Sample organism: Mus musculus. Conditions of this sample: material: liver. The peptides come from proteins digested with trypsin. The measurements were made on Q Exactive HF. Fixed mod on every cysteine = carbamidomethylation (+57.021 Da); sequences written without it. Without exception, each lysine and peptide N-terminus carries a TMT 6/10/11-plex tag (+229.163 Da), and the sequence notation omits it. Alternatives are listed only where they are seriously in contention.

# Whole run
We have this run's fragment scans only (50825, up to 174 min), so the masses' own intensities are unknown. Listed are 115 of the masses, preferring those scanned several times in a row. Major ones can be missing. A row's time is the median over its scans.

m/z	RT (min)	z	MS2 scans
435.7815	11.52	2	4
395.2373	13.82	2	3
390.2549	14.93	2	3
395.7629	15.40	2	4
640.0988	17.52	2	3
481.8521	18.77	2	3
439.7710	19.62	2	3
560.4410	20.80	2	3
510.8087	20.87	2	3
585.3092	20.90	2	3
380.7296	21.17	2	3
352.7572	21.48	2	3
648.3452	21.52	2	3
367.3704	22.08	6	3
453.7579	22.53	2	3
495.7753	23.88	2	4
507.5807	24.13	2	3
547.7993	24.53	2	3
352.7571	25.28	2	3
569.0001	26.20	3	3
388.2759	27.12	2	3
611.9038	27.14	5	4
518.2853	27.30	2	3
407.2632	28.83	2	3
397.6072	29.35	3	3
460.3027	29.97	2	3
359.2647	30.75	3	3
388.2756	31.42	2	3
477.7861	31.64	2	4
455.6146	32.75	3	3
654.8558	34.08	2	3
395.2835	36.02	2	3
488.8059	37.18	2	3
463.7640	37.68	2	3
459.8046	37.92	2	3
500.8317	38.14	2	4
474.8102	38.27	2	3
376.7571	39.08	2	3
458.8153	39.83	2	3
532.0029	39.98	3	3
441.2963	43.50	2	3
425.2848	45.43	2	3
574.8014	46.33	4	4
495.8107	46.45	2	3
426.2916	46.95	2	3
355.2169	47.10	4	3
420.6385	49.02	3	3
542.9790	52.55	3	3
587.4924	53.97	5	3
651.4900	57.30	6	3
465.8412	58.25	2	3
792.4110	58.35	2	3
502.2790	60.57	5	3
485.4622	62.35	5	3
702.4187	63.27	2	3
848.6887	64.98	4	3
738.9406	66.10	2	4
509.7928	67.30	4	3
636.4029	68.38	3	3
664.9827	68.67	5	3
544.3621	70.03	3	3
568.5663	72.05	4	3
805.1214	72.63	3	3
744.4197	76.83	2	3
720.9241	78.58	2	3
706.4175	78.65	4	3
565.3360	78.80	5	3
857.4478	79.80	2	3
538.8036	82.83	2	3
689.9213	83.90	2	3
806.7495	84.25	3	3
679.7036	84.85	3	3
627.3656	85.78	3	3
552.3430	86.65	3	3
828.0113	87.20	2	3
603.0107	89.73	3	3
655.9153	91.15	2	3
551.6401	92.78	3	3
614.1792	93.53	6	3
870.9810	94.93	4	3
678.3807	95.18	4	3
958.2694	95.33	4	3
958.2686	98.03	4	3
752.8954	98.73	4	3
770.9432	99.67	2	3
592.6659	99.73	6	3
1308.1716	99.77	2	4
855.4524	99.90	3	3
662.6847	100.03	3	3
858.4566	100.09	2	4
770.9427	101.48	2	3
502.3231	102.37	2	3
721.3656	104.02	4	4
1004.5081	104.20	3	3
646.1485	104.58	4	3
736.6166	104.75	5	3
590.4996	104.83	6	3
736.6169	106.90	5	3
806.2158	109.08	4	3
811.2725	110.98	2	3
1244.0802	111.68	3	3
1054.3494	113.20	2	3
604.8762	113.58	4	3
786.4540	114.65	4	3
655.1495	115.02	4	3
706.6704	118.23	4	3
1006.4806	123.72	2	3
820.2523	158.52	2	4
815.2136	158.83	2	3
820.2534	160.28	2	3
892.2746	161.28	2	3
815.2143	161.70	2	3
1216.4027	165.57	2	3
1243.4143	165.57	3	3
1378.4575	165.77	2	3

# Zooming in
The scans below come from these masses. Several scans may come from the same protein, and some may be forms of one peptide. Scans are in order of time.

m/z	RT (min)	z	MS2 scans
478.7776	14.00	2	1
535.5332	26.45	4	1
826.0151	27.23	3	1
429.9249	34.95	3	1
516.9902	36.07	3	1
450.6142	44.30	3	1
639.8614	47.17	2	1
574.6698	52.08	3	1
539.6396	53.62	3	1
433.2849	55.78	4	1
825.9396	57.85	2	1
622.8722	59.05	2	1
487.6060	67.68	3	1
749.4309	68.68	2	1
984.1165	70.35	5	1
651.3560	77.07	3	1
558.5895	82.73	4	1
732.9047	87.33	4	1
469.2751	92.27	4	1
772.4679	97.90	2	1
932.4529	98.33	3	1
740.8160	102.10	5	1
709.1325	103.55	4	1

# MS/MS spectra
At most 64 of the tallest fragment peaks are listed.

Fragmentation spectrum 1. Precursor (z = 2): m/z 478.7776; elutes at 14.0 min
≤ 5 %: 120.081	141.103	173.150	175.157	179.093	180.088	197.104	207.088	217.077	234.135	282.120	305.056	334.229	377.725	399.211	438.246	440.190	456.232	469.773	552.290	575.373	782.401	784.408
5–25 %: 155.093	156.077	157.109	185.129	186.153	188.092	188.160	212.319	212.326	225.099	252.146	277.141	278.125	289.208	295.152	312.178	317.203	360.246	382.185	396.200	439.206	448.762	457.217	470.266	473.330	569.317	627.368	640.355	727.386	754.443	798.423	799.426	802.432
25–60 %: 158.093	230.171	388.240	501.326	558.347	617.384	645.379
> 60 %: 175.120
Peptide call: SALGSHR (99%)
Protein: Estradiol 17 beta-dehydrogenase 5 (Akr1c6, P70694)
Assigned peaks:
y1-18	157.109
y1-17	158.093
y1	175.120
internal-AL	185.129
internal-SH-28	197.104
internal-SH-18	207.088
internal-SH	225.099
cleaved tag	230.171
internal-GSH	282.120
a1	289.208
y2-17	295.152
y2	312.178
b1	317.203
a2	360.246
y3-17	382.185
b2	388.240
y3	399.211
y4-17	439.206
y4	456.232
parent-18^2+	469.773
parent-17^2+	470.266
a3	473.330
b3	501.326
y5-17	552.290
b4	558.347
y5	569.317
a5	617.384
b5-18	627.368
y6	640.355
b5	645.379

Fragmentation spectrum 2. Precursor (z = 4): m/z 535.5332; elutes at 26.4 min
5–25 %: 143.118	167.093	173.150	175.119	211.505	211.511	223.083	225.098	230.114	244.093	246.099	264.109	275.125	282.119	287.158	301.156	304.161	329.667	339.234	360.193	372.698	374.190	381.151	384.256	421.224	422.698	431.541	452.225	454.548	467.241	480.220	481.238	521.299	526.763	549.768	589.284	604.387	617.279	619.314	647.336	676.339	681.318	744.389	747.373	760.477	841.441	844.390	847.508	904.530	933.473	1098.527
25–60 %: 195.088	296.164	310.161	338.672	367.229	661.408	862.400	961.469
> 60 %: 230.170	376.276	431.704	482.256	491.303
Peptide call: HDHGADVHHGSVGLDK (99%)
Protein: Multiple coagulation factor deficiency protein 2 homolog (Mcfd2, Q8K5B2)
Assigned peaks:
internal-HG-28	167.093
internal-HG	195.088
cleaved tag	230.170
internal-GAD	244.093
internal-HGS-18	264.109
internal-HH	275.125
internal-HGS	282.119
b3-18^2+	301.156
b3^2+	310.161
b4-18^2+	329.667
b4^2+	338.672
a1	339.234
b1	367.229
b5^2+	374.190
y1	376.276
internal-DHGA	381.151
b6-18^2+	422.698
b10^3+	431.541
b6^2+	431.704
b7^2+	481.238
b2	482.256
y2	491.303
y8^2+	521.299
b8^2+	549.768
y3	604.387
b3	619.314
y4	661.408
b4	676.339
b11-18^2+	681.318
b5	747.373
y5	760.477
b6-18	844.390
y6	847.508
b6	862.400
y7	904.530
a7	933.473
b7	961.469
b8	1098.527

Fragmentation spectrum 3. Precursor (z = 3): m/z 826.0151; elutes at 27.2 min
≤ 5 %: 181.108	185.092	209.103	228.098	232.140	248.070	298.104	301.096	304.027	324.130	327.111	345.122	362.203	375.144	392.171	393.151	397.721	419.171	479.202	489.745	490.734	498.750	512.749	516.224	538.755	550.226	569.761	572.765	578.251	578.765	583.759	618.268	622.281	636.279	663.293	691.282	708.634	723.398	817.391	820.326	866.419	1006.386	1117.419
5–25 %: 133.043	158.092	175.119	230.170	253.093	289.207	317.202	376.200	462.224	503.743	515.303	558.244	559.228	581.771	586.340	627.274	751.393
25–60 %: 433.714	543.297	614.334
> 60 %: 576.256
Peptide call: SPEAHDGTCSAQGEEDPSCGR (99%)
Protein: Thioredoxin domain-containing protein 15 (Txndc15, Q6P6J9)
Assigned peaks:
imm(C(cam))	133.043
y1-17	158.092
y1	175.119
internal-AH-28	181.108
internal-PS	185.092
internal-AH	209.103
cleaved tag	230.170
y2	232.140
internal-CS	248.070
internal-HD	253.093
a1	289.207
b1	317.202
internal-AHD	324.130
internal-PSC-18	327.111
internal-PSC	345.122
y3-17	375.144
b5^2+	376.200
y3	392.171
b6^2+	433.714
b7^2+	462.224
y4	479.202
b8-18^2+	503.743
b8^2+	512.749
a3	515.303
b3	543.297
internal-PEAHD	550.226
y5-18	558.244
y5-17	559.228
y5	576.256
b9-18^2+	583.759
a4	586.340
b4	614.334
b10-18^2+	627.274
b10^2+	636.279
y6	691.282
a5	723.398
b5	751.393
y7	820.326
b6	866.419
y9	1006.386
y10-17	1117.419

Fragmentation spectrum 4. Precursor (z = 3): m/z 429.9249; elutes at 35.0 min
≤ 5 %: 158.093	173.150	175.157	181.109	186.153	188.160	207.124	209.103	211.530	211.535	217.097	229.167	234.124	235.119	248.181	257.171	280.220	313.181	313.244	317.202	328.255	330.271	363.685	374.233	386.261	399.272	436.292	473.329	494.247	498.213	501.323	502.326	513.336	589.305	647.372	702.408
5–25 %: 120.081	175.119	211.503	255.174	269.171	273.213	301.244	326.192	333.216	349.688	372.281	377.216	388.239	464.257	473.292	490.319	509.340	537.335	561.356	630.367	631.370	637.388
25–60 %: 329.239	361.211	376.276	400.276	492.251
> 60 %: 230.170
Peptide call: VAHNFNK (99%)
Protein: Pyruvate carboxylase, mitochondrial (Pc, Q05920)
Assigned peaks:
imm(F)	120.081
cleaved tag	230.170
b3^2+	269.171
a1	301.244
b4^2+	326.192
b1	329.239
a2	372.281
y1	376.276
b2	400.276
y2-17	473.292
y2	490.319
a3	509.340
b3	537.335
y3	637.388

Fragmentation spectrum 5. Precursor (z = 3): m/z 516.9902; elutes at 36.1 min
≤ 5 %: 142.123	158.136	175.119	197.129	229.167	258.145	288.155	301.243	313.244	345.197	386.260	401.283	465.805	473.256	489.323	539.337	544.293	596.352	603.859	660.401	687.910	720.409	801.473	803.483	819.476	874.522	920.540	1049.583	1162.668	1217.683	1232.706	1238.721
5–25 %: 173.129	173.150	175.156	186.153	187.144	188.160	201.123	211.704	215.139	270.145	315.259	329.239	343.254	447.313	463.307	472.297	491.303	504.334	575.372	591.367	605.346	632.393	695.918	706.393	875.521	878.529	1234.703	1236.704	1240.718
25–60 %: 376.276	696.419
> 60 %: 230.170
Peptide call: IEKEQSK (99%)
Protein: Heterogeneous nuclear ribonucleoproteins C1/C2 (Hnrnpc, Q9Z204)
Assigned peaks:
cleaved tag	230.170
a1	315.259
b1	343.254
y1	376.276
y2	463.307
b2	472.297
y5^2+	539.337
y3	591.367
y6^2+	603.859
y4	720.409

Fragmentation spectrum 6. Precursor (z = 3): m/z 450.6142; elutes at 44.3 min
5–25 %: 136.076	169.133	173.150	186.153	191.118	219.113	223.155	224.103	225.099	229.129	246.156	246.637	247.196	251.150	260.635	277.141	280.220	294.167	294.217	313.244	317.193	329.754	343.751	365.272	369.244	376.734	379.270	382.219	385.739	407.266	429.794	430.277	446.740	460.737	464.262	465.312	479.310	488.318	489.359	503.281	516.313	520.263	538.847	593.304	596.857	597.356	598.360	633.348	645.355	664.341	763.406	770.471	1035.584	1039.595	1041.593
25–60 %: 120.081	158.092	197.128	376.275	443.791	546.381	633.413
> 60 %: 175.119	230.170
Peptide call: KVAEAFAR (99%)
Protein: Glycerol-3-phosphate dehydrogenase [NAD(+)], cytoplasmic (Gpd1, P13707)
Assigned peaks:
imm(F)	120.081
y1-17	158.092
y1	175.119
y2-17	229.129
cleaved tag	230.170
y2	246.156
b1^2+	294.217
b2^2+	343.751
b3^2+	379.270
b4^2+	443.791
y4	464.262
b5^2+	479.310
y5	593.304
y6	664.341
y7	763.406

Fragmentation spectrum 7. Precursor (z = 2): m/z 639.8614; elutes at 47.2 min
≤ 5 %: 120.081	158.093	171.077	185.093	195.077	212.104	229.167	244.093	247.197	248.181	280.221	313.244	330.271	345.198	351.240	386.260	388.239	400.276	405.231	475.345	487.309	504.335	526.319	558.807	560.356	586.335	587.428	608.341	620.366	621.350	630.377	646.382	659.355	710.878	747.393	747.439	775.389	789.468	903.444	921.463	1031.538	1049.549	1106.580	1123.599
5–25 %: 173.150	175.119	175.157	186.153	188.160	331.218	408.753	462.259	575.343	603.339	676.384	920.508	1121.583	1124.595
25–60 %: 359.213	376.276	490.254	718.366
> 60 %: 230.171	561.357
Peptide call: EMLN(deam)GQK (99%)
Protein: Glycerol-3-phosphate dehydrogenase [NAD(+)], cytoplasmic (Gpd1, P13707)
Assigned peaks:
cleaved tag	230.171
a1	331.218
b1	359.213
y1	376.276
a2	462.259
y2-17	487.309
b2	490.254
y2	504.335
y3	561.357
a3	575.343
b3	603.339
y4-17	659.355
y4	676.384
b4	718.366
a5	747.393
b5	775.389
y5	789.468
b6	903.444
y6	920.508

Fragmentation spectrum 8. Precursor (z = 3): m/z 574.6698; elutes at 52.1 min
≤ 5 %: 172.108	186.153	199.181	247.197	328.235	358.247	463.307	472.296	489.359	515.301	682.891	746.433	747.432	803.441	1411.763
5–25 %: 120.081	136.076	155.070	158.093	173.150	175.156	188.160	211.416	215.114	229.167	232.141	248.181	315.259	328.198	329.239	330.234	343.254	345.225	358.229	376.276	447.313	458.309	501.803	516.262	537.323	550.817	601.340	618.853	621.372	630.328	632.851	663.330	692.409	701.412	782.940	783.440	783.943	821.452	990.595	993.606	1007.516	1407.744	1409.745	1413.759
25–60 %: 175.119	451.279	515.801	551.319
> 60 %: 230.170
Peptide call: QKADEAYLIGR (99%)
Protein: Pyruvate carboxylase, mitochondrial (Pc, Q05920)
Assigned peaks:
imm(Y)	136.076
y1-17	158.093
y1	175.119
y2-17	215.114
cleaved tag	230.170
y2	232.141
y3-17	328.198
a1	330.234
y3	345.225
b1	358.229
b2^2+	358.247
b4^2+	451.279
y4	458.309
b5^2+	515.801
b6^2+	551.319
y5	621.372
b7^2+	632.851
y10^2+	682.891
y6	692.409
y7-18	803.441
y7	821.452
y9	1007.516

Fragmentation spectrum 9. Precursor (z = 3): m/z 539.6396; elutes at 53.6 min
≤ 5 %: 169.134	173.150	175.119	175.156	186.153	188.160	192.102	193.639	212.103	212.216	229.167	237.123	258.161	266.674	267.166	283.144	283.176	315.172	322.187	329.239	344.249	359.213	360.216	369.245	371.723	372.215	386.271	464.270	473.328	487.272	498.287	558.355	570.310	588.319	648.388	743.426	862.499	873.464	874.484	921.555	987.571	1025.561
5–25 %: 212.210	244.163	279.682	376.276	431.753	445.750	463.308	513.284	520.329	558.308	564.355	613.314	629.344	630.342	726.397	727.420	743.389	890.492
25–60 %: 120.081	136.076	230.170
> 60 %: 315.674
Peptide call: REDIFYTSK (99%)
Protein: Estradiol 17 beta-dehydrogenase 5 (Akr1c6, P70694) (or a close relative)
Assigned peaks:
imm(F)	120.081
imm(Y)	136.076
b1^2+	193.639
cleaved tag	230.170
b2^2+	258.161
b3^2+	315.674
b4^2+	372.215
y1	376.276
b1	386.271
b5^2+	445.750
y2	463.308
b2-17	498.287
y3	564.355
b3-17	613.314
b3	630.342
b4-17	726.397
y4	727.420
b4	743.426
a5	862.499
b5-17	873.464
y5	874.484
b5	890.492
y6	987.571

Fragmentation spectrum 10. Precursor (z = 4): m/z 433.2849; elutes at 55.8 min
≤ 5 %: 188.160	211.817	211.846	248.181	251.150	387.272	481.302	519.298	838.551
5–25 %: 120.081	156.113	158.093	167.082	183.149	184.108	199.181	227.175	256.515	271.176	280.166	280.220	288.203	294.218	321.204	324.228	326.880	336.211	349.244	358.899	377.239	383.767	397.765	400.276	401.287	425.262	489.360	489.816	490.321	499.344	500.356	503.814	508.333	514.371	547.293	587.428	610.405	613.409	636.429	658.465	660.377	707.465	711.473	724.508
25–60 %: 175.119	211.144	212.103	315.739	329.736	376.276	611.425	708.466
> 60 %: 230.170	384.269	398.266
Peptide call: KAHPNLPILIR (99%)
Protein: NADH dehydrogenase [ubiquinone] 1 alpha subcomplex subunit 2 (Ndufa2, Q9CQ75)
Assigned peaks:
y1-17	158.093
y1	175.119
cleaved tag	230.170
y2-17	271.176
y2	288.203
b1^2+	294.218
internal-LPI	324.228
b2^2+	329.736
b5^3+	336.211
b3^2+	398.266
y3	401.287
b5^2+	503.814
y4	514.371
b1	587.428
y5	611.425
b2	658.465
y6	724.508
y7	838.551

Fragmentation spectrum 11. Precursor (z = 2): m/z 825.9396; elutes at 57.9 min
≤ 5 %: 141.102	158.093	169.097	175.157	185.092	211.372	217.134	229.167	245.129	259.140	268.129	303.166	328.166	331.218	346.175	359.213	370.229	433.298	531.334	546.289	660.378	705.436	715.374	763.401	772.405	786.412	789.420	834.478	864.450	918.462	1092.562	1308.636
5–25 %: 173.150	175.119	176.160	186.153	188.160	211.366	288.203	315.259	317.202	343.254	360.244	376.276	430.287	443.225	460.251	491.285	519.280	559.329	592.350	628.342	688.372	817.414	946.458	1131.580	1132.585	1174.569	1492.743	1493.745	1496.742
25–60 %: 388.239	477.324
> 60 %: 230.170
Peptide call: ISEEEELDTK (90%)
Protein: Astrocytic phosphoprotein PEA-15 (Pea15, Q62048)
Assigned peaks:
cleaved tag	230.170
a1	315.259
b1	343.254
y1	376.276
b2	430.287
y2	477.324
a3	531.334
b3	559.329
y3	592.350
a4	660.378
b4	688.372
y4	705.436
a5	789.420
b5	817.414
y5	834.478
a6	918.462
b6	946.458
y7	1092.562
b8	1174.569
y9	1308.636

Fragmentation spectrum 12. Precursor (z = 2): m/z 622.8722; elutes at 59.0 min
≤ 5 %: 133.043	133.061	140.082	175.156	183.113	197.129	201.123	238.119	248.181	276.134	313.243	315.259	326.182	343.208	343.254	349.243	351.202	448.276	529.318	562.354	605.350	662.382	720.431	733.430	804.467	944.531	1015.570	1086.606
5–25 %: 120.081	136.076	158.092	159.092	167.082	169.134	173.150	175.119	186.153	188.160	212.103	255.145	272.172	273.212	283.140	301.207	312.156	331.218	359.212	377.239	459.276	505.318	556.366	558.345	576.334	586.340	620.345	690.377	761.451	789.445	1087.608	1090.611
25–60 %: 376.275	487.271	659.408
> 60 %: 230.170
Peptide call: AFQNVIAPR (99%)
Protein: N-acetylglucosamine-6-sulfatase (Gns, Q8BFR4)
Assigned peaks:
imm(F)	120.081
y1-17	158.092
y1	175.119
cleaved tag	230.170
y2-17	255.145
y2	272.172
a1	273.212
b1	301.207
y3-17	326.182
y3	343.208
b2	448.276
b3	576.334
a4	662.382
b4	690.377
a5	761.451
b5	789.445
y8	944.531

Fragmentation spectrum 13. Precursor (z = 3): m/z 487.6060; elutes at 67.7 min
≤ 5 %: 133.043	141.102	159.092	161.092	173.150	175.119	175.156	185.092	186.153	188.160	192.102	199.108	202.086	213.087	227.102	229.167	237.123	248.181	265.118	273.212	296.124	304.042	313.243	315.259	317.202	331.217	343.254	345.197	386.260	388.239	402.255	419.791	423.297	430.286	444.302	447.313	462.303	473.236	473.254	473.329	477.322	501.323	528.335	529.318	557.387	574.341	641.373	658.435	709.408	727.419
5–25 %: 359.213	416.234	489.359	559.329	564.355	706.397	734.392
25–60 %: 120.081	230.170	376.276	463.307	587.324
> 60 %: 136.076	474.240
Compared with scan 9, this peptide measures about 156.10 Da lighter. Shared peaks include scan 9's y1, y2, y3 and y4. Shifted by that mass: that scan's b3 to 474.240 (b2 here), b4 to 587.324 (b3 here), b5 to 734.392 (b4 here).
Peptide call: EDIFYTSK (99%)
Protein: Estradiol 17 beta-dehydrogenase 5 (Akr1c6, P70694) (or a close relative)
Assigned peaks:
imm(F)	120.081
imm(Y)	136.076
cleaved tag	230.170
internal-YT-28	237.123
internal-YT	265.118
a1	331.217
b1	359.213
y1	376.276
y2	463.307
b2	474.240
a3	559.329
y3	564.355
b3	587.324
a4	706.397
y4-18	709.408
y4	727.419
b4	734.392

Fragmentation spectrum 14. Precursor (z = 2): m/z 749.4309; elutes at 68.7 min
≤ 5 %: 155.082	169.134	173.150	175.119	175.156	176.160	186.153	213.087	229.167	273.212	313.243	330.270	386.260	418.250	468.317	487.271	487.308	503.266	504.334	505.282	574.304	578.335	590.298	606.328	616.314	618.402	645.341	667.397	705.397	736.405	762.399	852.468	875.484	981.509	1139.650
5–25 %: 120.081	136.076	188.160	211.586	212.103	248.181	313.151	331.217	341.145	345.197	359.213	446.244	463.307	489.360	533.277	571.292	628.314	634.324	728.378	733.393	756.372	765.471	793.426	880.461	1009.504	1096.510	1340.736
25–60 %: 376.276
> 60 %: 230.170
Peptide call: ESSTVFELK (99%)
Protein: Elongin-B (Elob, P62869)
Assigned peaks:
imm(F)	120.081
cleaved tag	230.170
a1	331.217
b1	359.213
y1	376.276
a2	418.250
b2	446.244
y2	489.360
a3	505.282
b3	533.277
a4	606.328
b4-18	616.314
y3	618.402
b4	634.324
a5	705.397
b5	733.393
y4	765.471
a6	852.468
b6	880.461
a7	981.509
b7	1009.504
y8	1139.650
Another precursor seems to contribute: DPEGQPGGELMLGGTDSK [z=3] - y2 463.307, b3 571.292, y3 578.335, b4 628.314, y5 736.405, b5 756.372, y6 793.426, b9 1096.510

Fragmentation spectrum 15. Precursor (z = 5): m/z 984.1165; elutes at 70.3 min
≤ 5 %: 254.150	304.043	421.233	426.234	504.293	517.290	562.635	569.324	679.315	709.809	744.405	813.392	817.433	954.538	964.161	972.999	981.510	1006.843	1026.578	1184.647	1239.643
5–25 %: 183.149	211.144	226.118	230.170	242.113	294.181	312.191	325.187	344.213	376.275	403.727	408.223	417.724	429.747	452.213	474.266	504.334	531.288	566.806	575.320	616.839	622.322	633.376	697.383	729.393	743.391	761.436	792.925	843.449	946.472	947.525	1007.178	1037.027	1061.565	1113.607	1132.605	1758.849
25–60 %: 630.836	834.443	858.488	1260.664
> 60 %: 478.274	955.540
Peptide call: no reliable match

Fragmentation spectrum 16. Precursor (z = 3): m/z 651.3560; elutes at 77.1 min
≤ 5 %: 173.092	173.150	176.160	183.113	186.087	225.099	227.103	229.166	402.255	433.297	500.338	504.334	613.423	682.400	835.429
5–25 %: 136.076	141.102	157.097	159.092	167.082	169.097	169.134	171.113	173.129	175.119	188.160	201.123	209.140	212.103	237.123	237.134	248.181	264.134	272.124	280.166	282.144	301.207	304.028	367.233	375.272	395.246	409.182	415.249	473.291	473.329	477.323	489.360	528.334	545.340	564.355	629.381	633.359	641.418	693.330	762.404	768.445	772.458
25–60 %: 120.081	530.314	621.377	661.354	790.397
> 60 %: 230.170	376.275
Peptide call: ATAGMEPPSLFGSTK (99%)
Protein: Nuclear pore complex protein Nup50 (Nup50, Q9JIH2)
Assigned peaks:
imm(F)	120.081
cleaved tag	230.170
internal-PPS-18	264.134
internal-PPS	282.144
b1	301.207
y1	376.275
b2	402.255
b3	473.291
y2	477.323
b4	530.314
y3	564.355
y4	621.377
a5	633.359
b5	661.354
a6	762.404
y5	768.445
b6	790.397

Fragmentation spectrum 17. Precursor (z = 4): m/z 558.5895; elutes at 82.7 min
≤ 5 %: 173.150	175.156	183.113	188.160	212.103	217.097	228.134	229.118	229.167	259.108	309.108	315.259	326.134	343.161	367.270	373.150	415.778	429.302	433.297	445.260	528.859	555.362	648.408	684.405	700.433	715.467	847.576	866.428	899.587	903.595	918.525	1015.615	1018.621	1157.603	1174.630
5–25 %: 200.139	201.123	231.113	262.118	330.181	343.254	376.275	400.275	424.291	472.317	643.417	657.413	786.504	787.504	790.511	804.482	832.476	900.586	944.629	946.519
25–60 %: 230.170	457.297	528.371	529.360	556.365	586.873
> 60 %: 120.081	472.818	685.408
Peptide call: LGGVEFNIDLPNKK (99%)
Protein: Copper transport protein ATOX1 (Atox1, O08997)
Assigned peaks:
imm(F)	120.081
internal-NI-28	200.139
internal-VE-28	201.123
internal-PN	212.103
internal-NI	228.134
internal-VE	229.118
cleaved tag	230.170
internal-FN	262.118
a1	315.259
internal-NID	343.161
b1	343.254
y2^2+	367.270
y1	376.275
b2	400.275
y3-17^2+	415.778
y3^2+	424.291
a3	429.302
b3	457.297
y4^2+	472.818
a4	528.371
y5^2+	529.360
b4	556.365
y6^2+	586.873
y7^2+	643.417
a5	657.413
b5	685.408
y8^2+	700.433
a6	804.482
b6	832.476
y3	847.576
a7	918.525
y4	944.629
b7	946.519
b9-17	1157.603
b9	1174.630

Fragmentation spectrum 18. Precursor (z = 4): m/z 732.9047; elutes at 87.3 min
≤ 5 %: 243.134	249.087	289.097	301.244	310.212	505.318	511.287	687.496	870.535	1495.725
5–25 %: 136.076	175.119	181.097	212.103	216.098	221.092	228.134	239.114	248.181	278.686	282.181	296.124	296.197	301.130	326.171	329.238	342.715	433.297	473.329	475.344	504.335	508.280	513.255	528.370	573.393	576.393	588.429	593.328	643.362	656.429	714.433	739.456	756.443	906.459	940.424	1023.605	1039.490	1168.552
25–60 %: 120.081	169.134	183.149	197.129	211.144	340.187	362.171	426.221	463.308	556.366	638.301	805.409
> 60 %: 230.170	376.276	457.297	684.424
Peptide call: VQVQPLELPVVTNIQVSSQPDNHR picked at isotope +2 (90%)
Protein: Interferon-induced 35 kDa protein homolog (Ifi35, Q9D8C4)
Assigned peaks:
y1	175.119
cleaved tag	230.170
internal-PVV	296.197
a1	301.244
internal-LPV	310.212
b1	329.238
internal-PLE	340.187
y3	426.221
b2	457.297
internal-PVVTN	511.287
a3	528.370
b3	556.366
y5	638.301
a4	656.429
b4	684.424
y8	940.424
b7	1023.605
y9	1039.490
y13	1495.725

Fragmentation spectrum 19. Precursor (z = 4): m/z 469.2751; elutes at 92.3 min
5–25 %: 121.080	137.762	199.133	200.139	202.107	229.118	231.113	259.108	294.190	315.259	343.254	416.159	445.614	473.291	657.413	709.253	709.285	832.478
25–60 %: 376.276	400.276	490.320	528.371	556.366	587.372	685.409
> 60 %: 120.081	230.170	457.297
Against scan 17, the neutral mass is about 357.26 Da lighter. The peaks in common include that scan's b1, b2, b3, b4, b5, b6 and y1. Shifted by that mass, divided by the ion's charge: scan 17's y3 to 490.320 (y2 here), y4 to 587.372 (y3 here), y4^2+ to 294.190 (y3^2+ here).
Peptide call: LGGVEFNIDLPNK (99%)
Protein: Copper transport protein ATOX1 (Atox1, O08997)
Assigned peaks:
imm(F)	120.081
internal-VE	229.118
cleaved tag	230.170
y3^2+	294.190
a1	315.259
b1	343.254
y1	376.276
b2	400.276
b3	457.297
y2-17	473.291
y2	490.320
a4	528.371
b4	556.366
y3	587.372
a5	657.413
b5	685.409
b6	832.478

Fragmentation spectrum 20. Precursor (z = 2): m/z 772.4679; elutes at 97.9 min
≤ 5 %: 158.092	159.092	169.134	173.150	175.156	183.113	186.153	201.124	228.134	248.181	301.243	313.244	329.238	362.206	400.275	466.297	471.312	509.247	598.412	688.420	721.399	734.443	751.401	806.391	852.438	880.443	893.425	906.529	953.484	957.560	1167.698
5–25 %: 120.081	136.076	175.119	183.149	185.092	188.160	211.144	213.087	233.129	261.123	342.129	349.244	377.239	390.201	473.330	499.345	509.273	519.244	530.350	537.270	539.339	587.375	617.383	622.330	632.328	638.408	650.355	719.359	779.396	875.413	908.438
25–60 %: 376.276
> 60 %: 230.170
Peptide call: FPLFTAVYK (99%)
Protein: Glycerol-3-phosphate dehydrogenase [NAD(+)], cytoplasmic (Gpd1, P13707)
Assigned peaks:
imm(F)	120.081
imm(Y)	136.076
cleaved tag	230.170
a1	349.244
internal-LFT	362.206
y1	376.276
b1	377.239
y2	539.339
b3	587.375
y3	638.408
b4	734.443
b6	906.529
y6	957.560
y8	1167.698
Another precursor seems to contribute: CFIEEIPDETMVIGNYR [z=3] - y1 175.119, y4 509.247, b2 537.270, y5 622.330, b3 650.355, y6 721.399, b4 779.396, y7 852.438, b5 908.438, y8 953.484

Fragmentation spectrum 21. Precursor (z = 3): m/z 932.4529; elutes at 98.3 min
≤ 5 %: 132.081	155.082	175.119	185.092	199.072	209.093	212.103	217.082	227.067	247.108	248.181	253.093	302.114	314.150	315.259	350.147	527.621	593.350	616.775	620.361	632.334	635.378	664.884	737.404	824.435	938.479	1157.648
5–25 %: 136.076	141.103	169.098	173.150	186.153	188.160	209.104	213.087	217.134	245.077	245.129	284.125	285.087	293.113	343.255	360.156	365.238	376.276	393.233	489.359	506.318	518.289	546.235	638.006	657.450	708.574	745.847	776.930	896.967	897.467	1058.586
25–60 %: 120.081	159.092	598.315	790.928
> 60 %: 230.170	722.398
Peptide call: YISGSSFKDHPDFPFWDEY (99%)
Protein: Estradiol 17 beta-dehydrogenase 5 (Akr1c6, P70694)
Assigned peaks:
imm(F)	120.081
imm(Y)	136.076
imm(W)	159.092
cleaved tag	230.170
y2-18	293.113
internal-DHP	350.147
internal-PDF	360.156
a1	365.238
b1	393.233
b2	506.318
internal-PFWD	546.235
b3	593.350
internal-FKD	620.361
b8^2+	664.884
b9^2+	722.398
b5	737.404
b10^2+	790.928
b6	824.435
b12^2+	896.967
b12^2+ M+1	897.467

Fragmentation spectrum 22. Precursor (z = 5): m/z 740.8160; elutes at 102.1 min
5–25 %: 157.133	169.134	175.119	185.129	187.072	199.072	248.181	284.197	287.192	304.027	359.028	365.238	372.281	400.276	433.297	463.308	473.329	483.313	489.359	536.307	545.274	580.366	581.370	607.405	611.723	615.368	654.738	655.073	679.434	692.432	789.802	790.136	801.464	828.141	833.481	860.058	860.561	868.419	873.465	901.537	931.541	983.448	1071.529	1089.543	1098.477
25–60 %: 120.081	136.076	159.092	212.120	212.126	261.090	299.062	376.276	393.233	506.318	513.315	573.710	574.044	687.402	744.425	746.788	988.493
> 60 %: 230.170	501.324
Peptide call: GITWGEDTLMEYLENPKKYIPGTK (99%)
Protein: Cytochrome c, somatic (Cycs, P62897)
Assigned peaks:
imm(Y)	136.076
imm(W)	159.092
internal-GE	187.072
cleaved tag	230.170
internal-ME	261.090
b1	287.192
a2	372.281
y1	376.276
b2	400.276
a3	473.329
b3-18	483.313
b3	501.324
y9^3+	573.710
y9^3+ M+1	574.044
y10^3+	611.723
y11^3+	654.738
y11^3+ M+1	655.073
b4	687.402
y12^3+	692.432
b5	744.425
y13^3+	746.788
y14^3+	789.802
y14^3+ M+1	790.136
y15^3+	833.481
y9^2+	860.058
b6	873.465
b7	988.493
b8-18	1071.529
b8	1089.543

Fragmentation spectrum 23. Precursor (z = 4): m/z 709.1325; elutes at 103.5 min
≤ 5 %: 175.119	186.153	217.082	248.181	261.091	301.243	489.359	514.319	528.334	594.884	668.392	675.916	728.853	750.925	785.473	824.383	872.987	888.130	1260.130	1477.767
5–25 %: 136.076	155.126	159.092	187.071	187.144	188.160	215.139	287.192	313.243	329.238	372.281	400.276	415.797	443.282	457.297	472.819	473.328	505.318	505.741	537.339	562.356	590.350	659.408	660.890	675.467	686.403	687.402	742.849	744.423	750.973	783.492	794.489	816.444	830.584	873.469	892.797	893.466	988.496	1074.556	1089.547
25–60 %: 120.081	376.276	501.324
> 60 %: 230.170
Relative to scan 22, the neutral mass is about 866.54 Da lighter. Recurring here: scan 22's b2, b3, b4, b5, b6, b7, b8 and y1.
Peptide call: GITWGEDTLMEYLENPKK, carrying a sodium ion in place of a proton (+21.982 Da) at an undetermined site (90%)
Protein: Cytochrome c, somatic (Cycs, P62897)
Assigned peaks:
imm(Y)	136.076
imm(W)	159.092
internal-GE	187.071
internal-IT-28	187.144
internal-IT	215.139
internal-DT	217.082
cleaved tag	230.170
b1	287.192
a2	372.281
y1	376.276
b2	400.276
y3^2+	415.797
y4^2+	472.819
a3	473.328
b3	501.324
y5-18^2+	528.334
y5^2+	537.339
a4	659.408
b4	687.402
b5	744.423
y8^2+	750.925
y9^2+	816.444
y3	830.584
y10^2+	872.987
b6	873.469
b7	988.496
b8	1089.547

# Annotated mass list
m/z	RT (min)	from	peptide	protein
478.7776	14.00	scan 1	SALGSHR	Akr1c6
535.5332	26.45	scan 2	HDHGADVHHGSVGLDK	Mcfd2
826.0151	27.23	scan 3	SPEAHDGTCSAQGEEDPSCGR	Txndc15
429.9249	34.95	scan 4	VAHNFNK	Pc
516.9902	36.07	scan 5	IEKEQSK	Hnrnpc
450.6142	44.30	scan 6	KVAEAFAR	Gpd1
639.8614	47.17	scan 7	EMLN(deam)GQK	Gpd1
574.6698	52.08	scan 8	QKADEAYLIGR	Pc
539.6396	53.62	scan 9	REDIFYTSK	Akr1c6 (or a close relative)
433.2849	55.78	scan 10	KAHPNLPILIR	Ndufa2
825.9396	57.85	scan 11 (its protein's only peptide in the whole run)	ISEEEELDTK	Pea15 (rests on one peptide)
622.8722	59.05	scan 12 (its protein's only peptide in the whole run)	AFQNVIAPR	Gns (rests on one peptide)
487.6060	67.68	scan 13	EDIFYTSK	Akr1c6 (or a close relative)
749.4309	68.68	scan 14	ESSTVFELK	Elob
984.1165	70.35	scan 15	unlabelled	-
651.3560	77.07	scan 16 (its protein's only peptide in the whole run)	ATAGMEPPSLFGSTK	Nup50 (rests on one peptide)
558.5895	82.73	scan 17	LGGVEFNIDLPNKK	Atox1
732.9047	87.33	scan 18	VQVQPLELPVVTNIQVSSQPDNHR picked at isotope +2	Ifi35
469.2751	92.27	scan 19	LGGVEFNIDLPNK	Atox1
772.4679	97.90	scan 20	FPLFTAVYK	Gpd1
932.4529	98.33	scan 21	YISGSSFKDHPDFPFWDEY	Akr1c6
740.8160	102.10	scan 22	GITWGEDTLMEYLENPKKYIPGTK	Cycs
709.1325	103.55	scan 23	GITWGEDTLMEYLENPKK, carrying a sodium ion in place of a proton (+21.982 Da) at an undetermined site	Cycs

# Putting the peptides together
- Scans 1, 9, 13 and 21: 4 peptides of Estradiol 17 beta-dehydrogenase 5 (Akr1c6, P70694). These scans cover residues 76-84, 217-223 and 305-323 of its 323 residues. 2 of the peptides could also come from a close relative.
- Scans 4 and 8: 2 peptides of Pyruvate carboxylase, mitochondrial (Pc, Q05920). These scans cover residues 78-88 and 594-600 of its 1178 residues.
- Scans 6, 7 and 20: 3 peptides of Glycerol-3-phosphate dehydrogenase [NAD(+)], cytoplasmic (Gpd1, P13707). These scans cover residues 272-279, 290-296 and 319-327 of its 349 residues.
- Scans 17 and 19: 2 peptides of Copper transport protein ATOX1 (Atox1, O08997). These scans cover residues 26-39 of its 68 residues.
- Scans 22 and 23: 2 peptides of Cytochrome c, somatic (Cycs, P62897). These scans cover residues 57-80 of its 105 residues.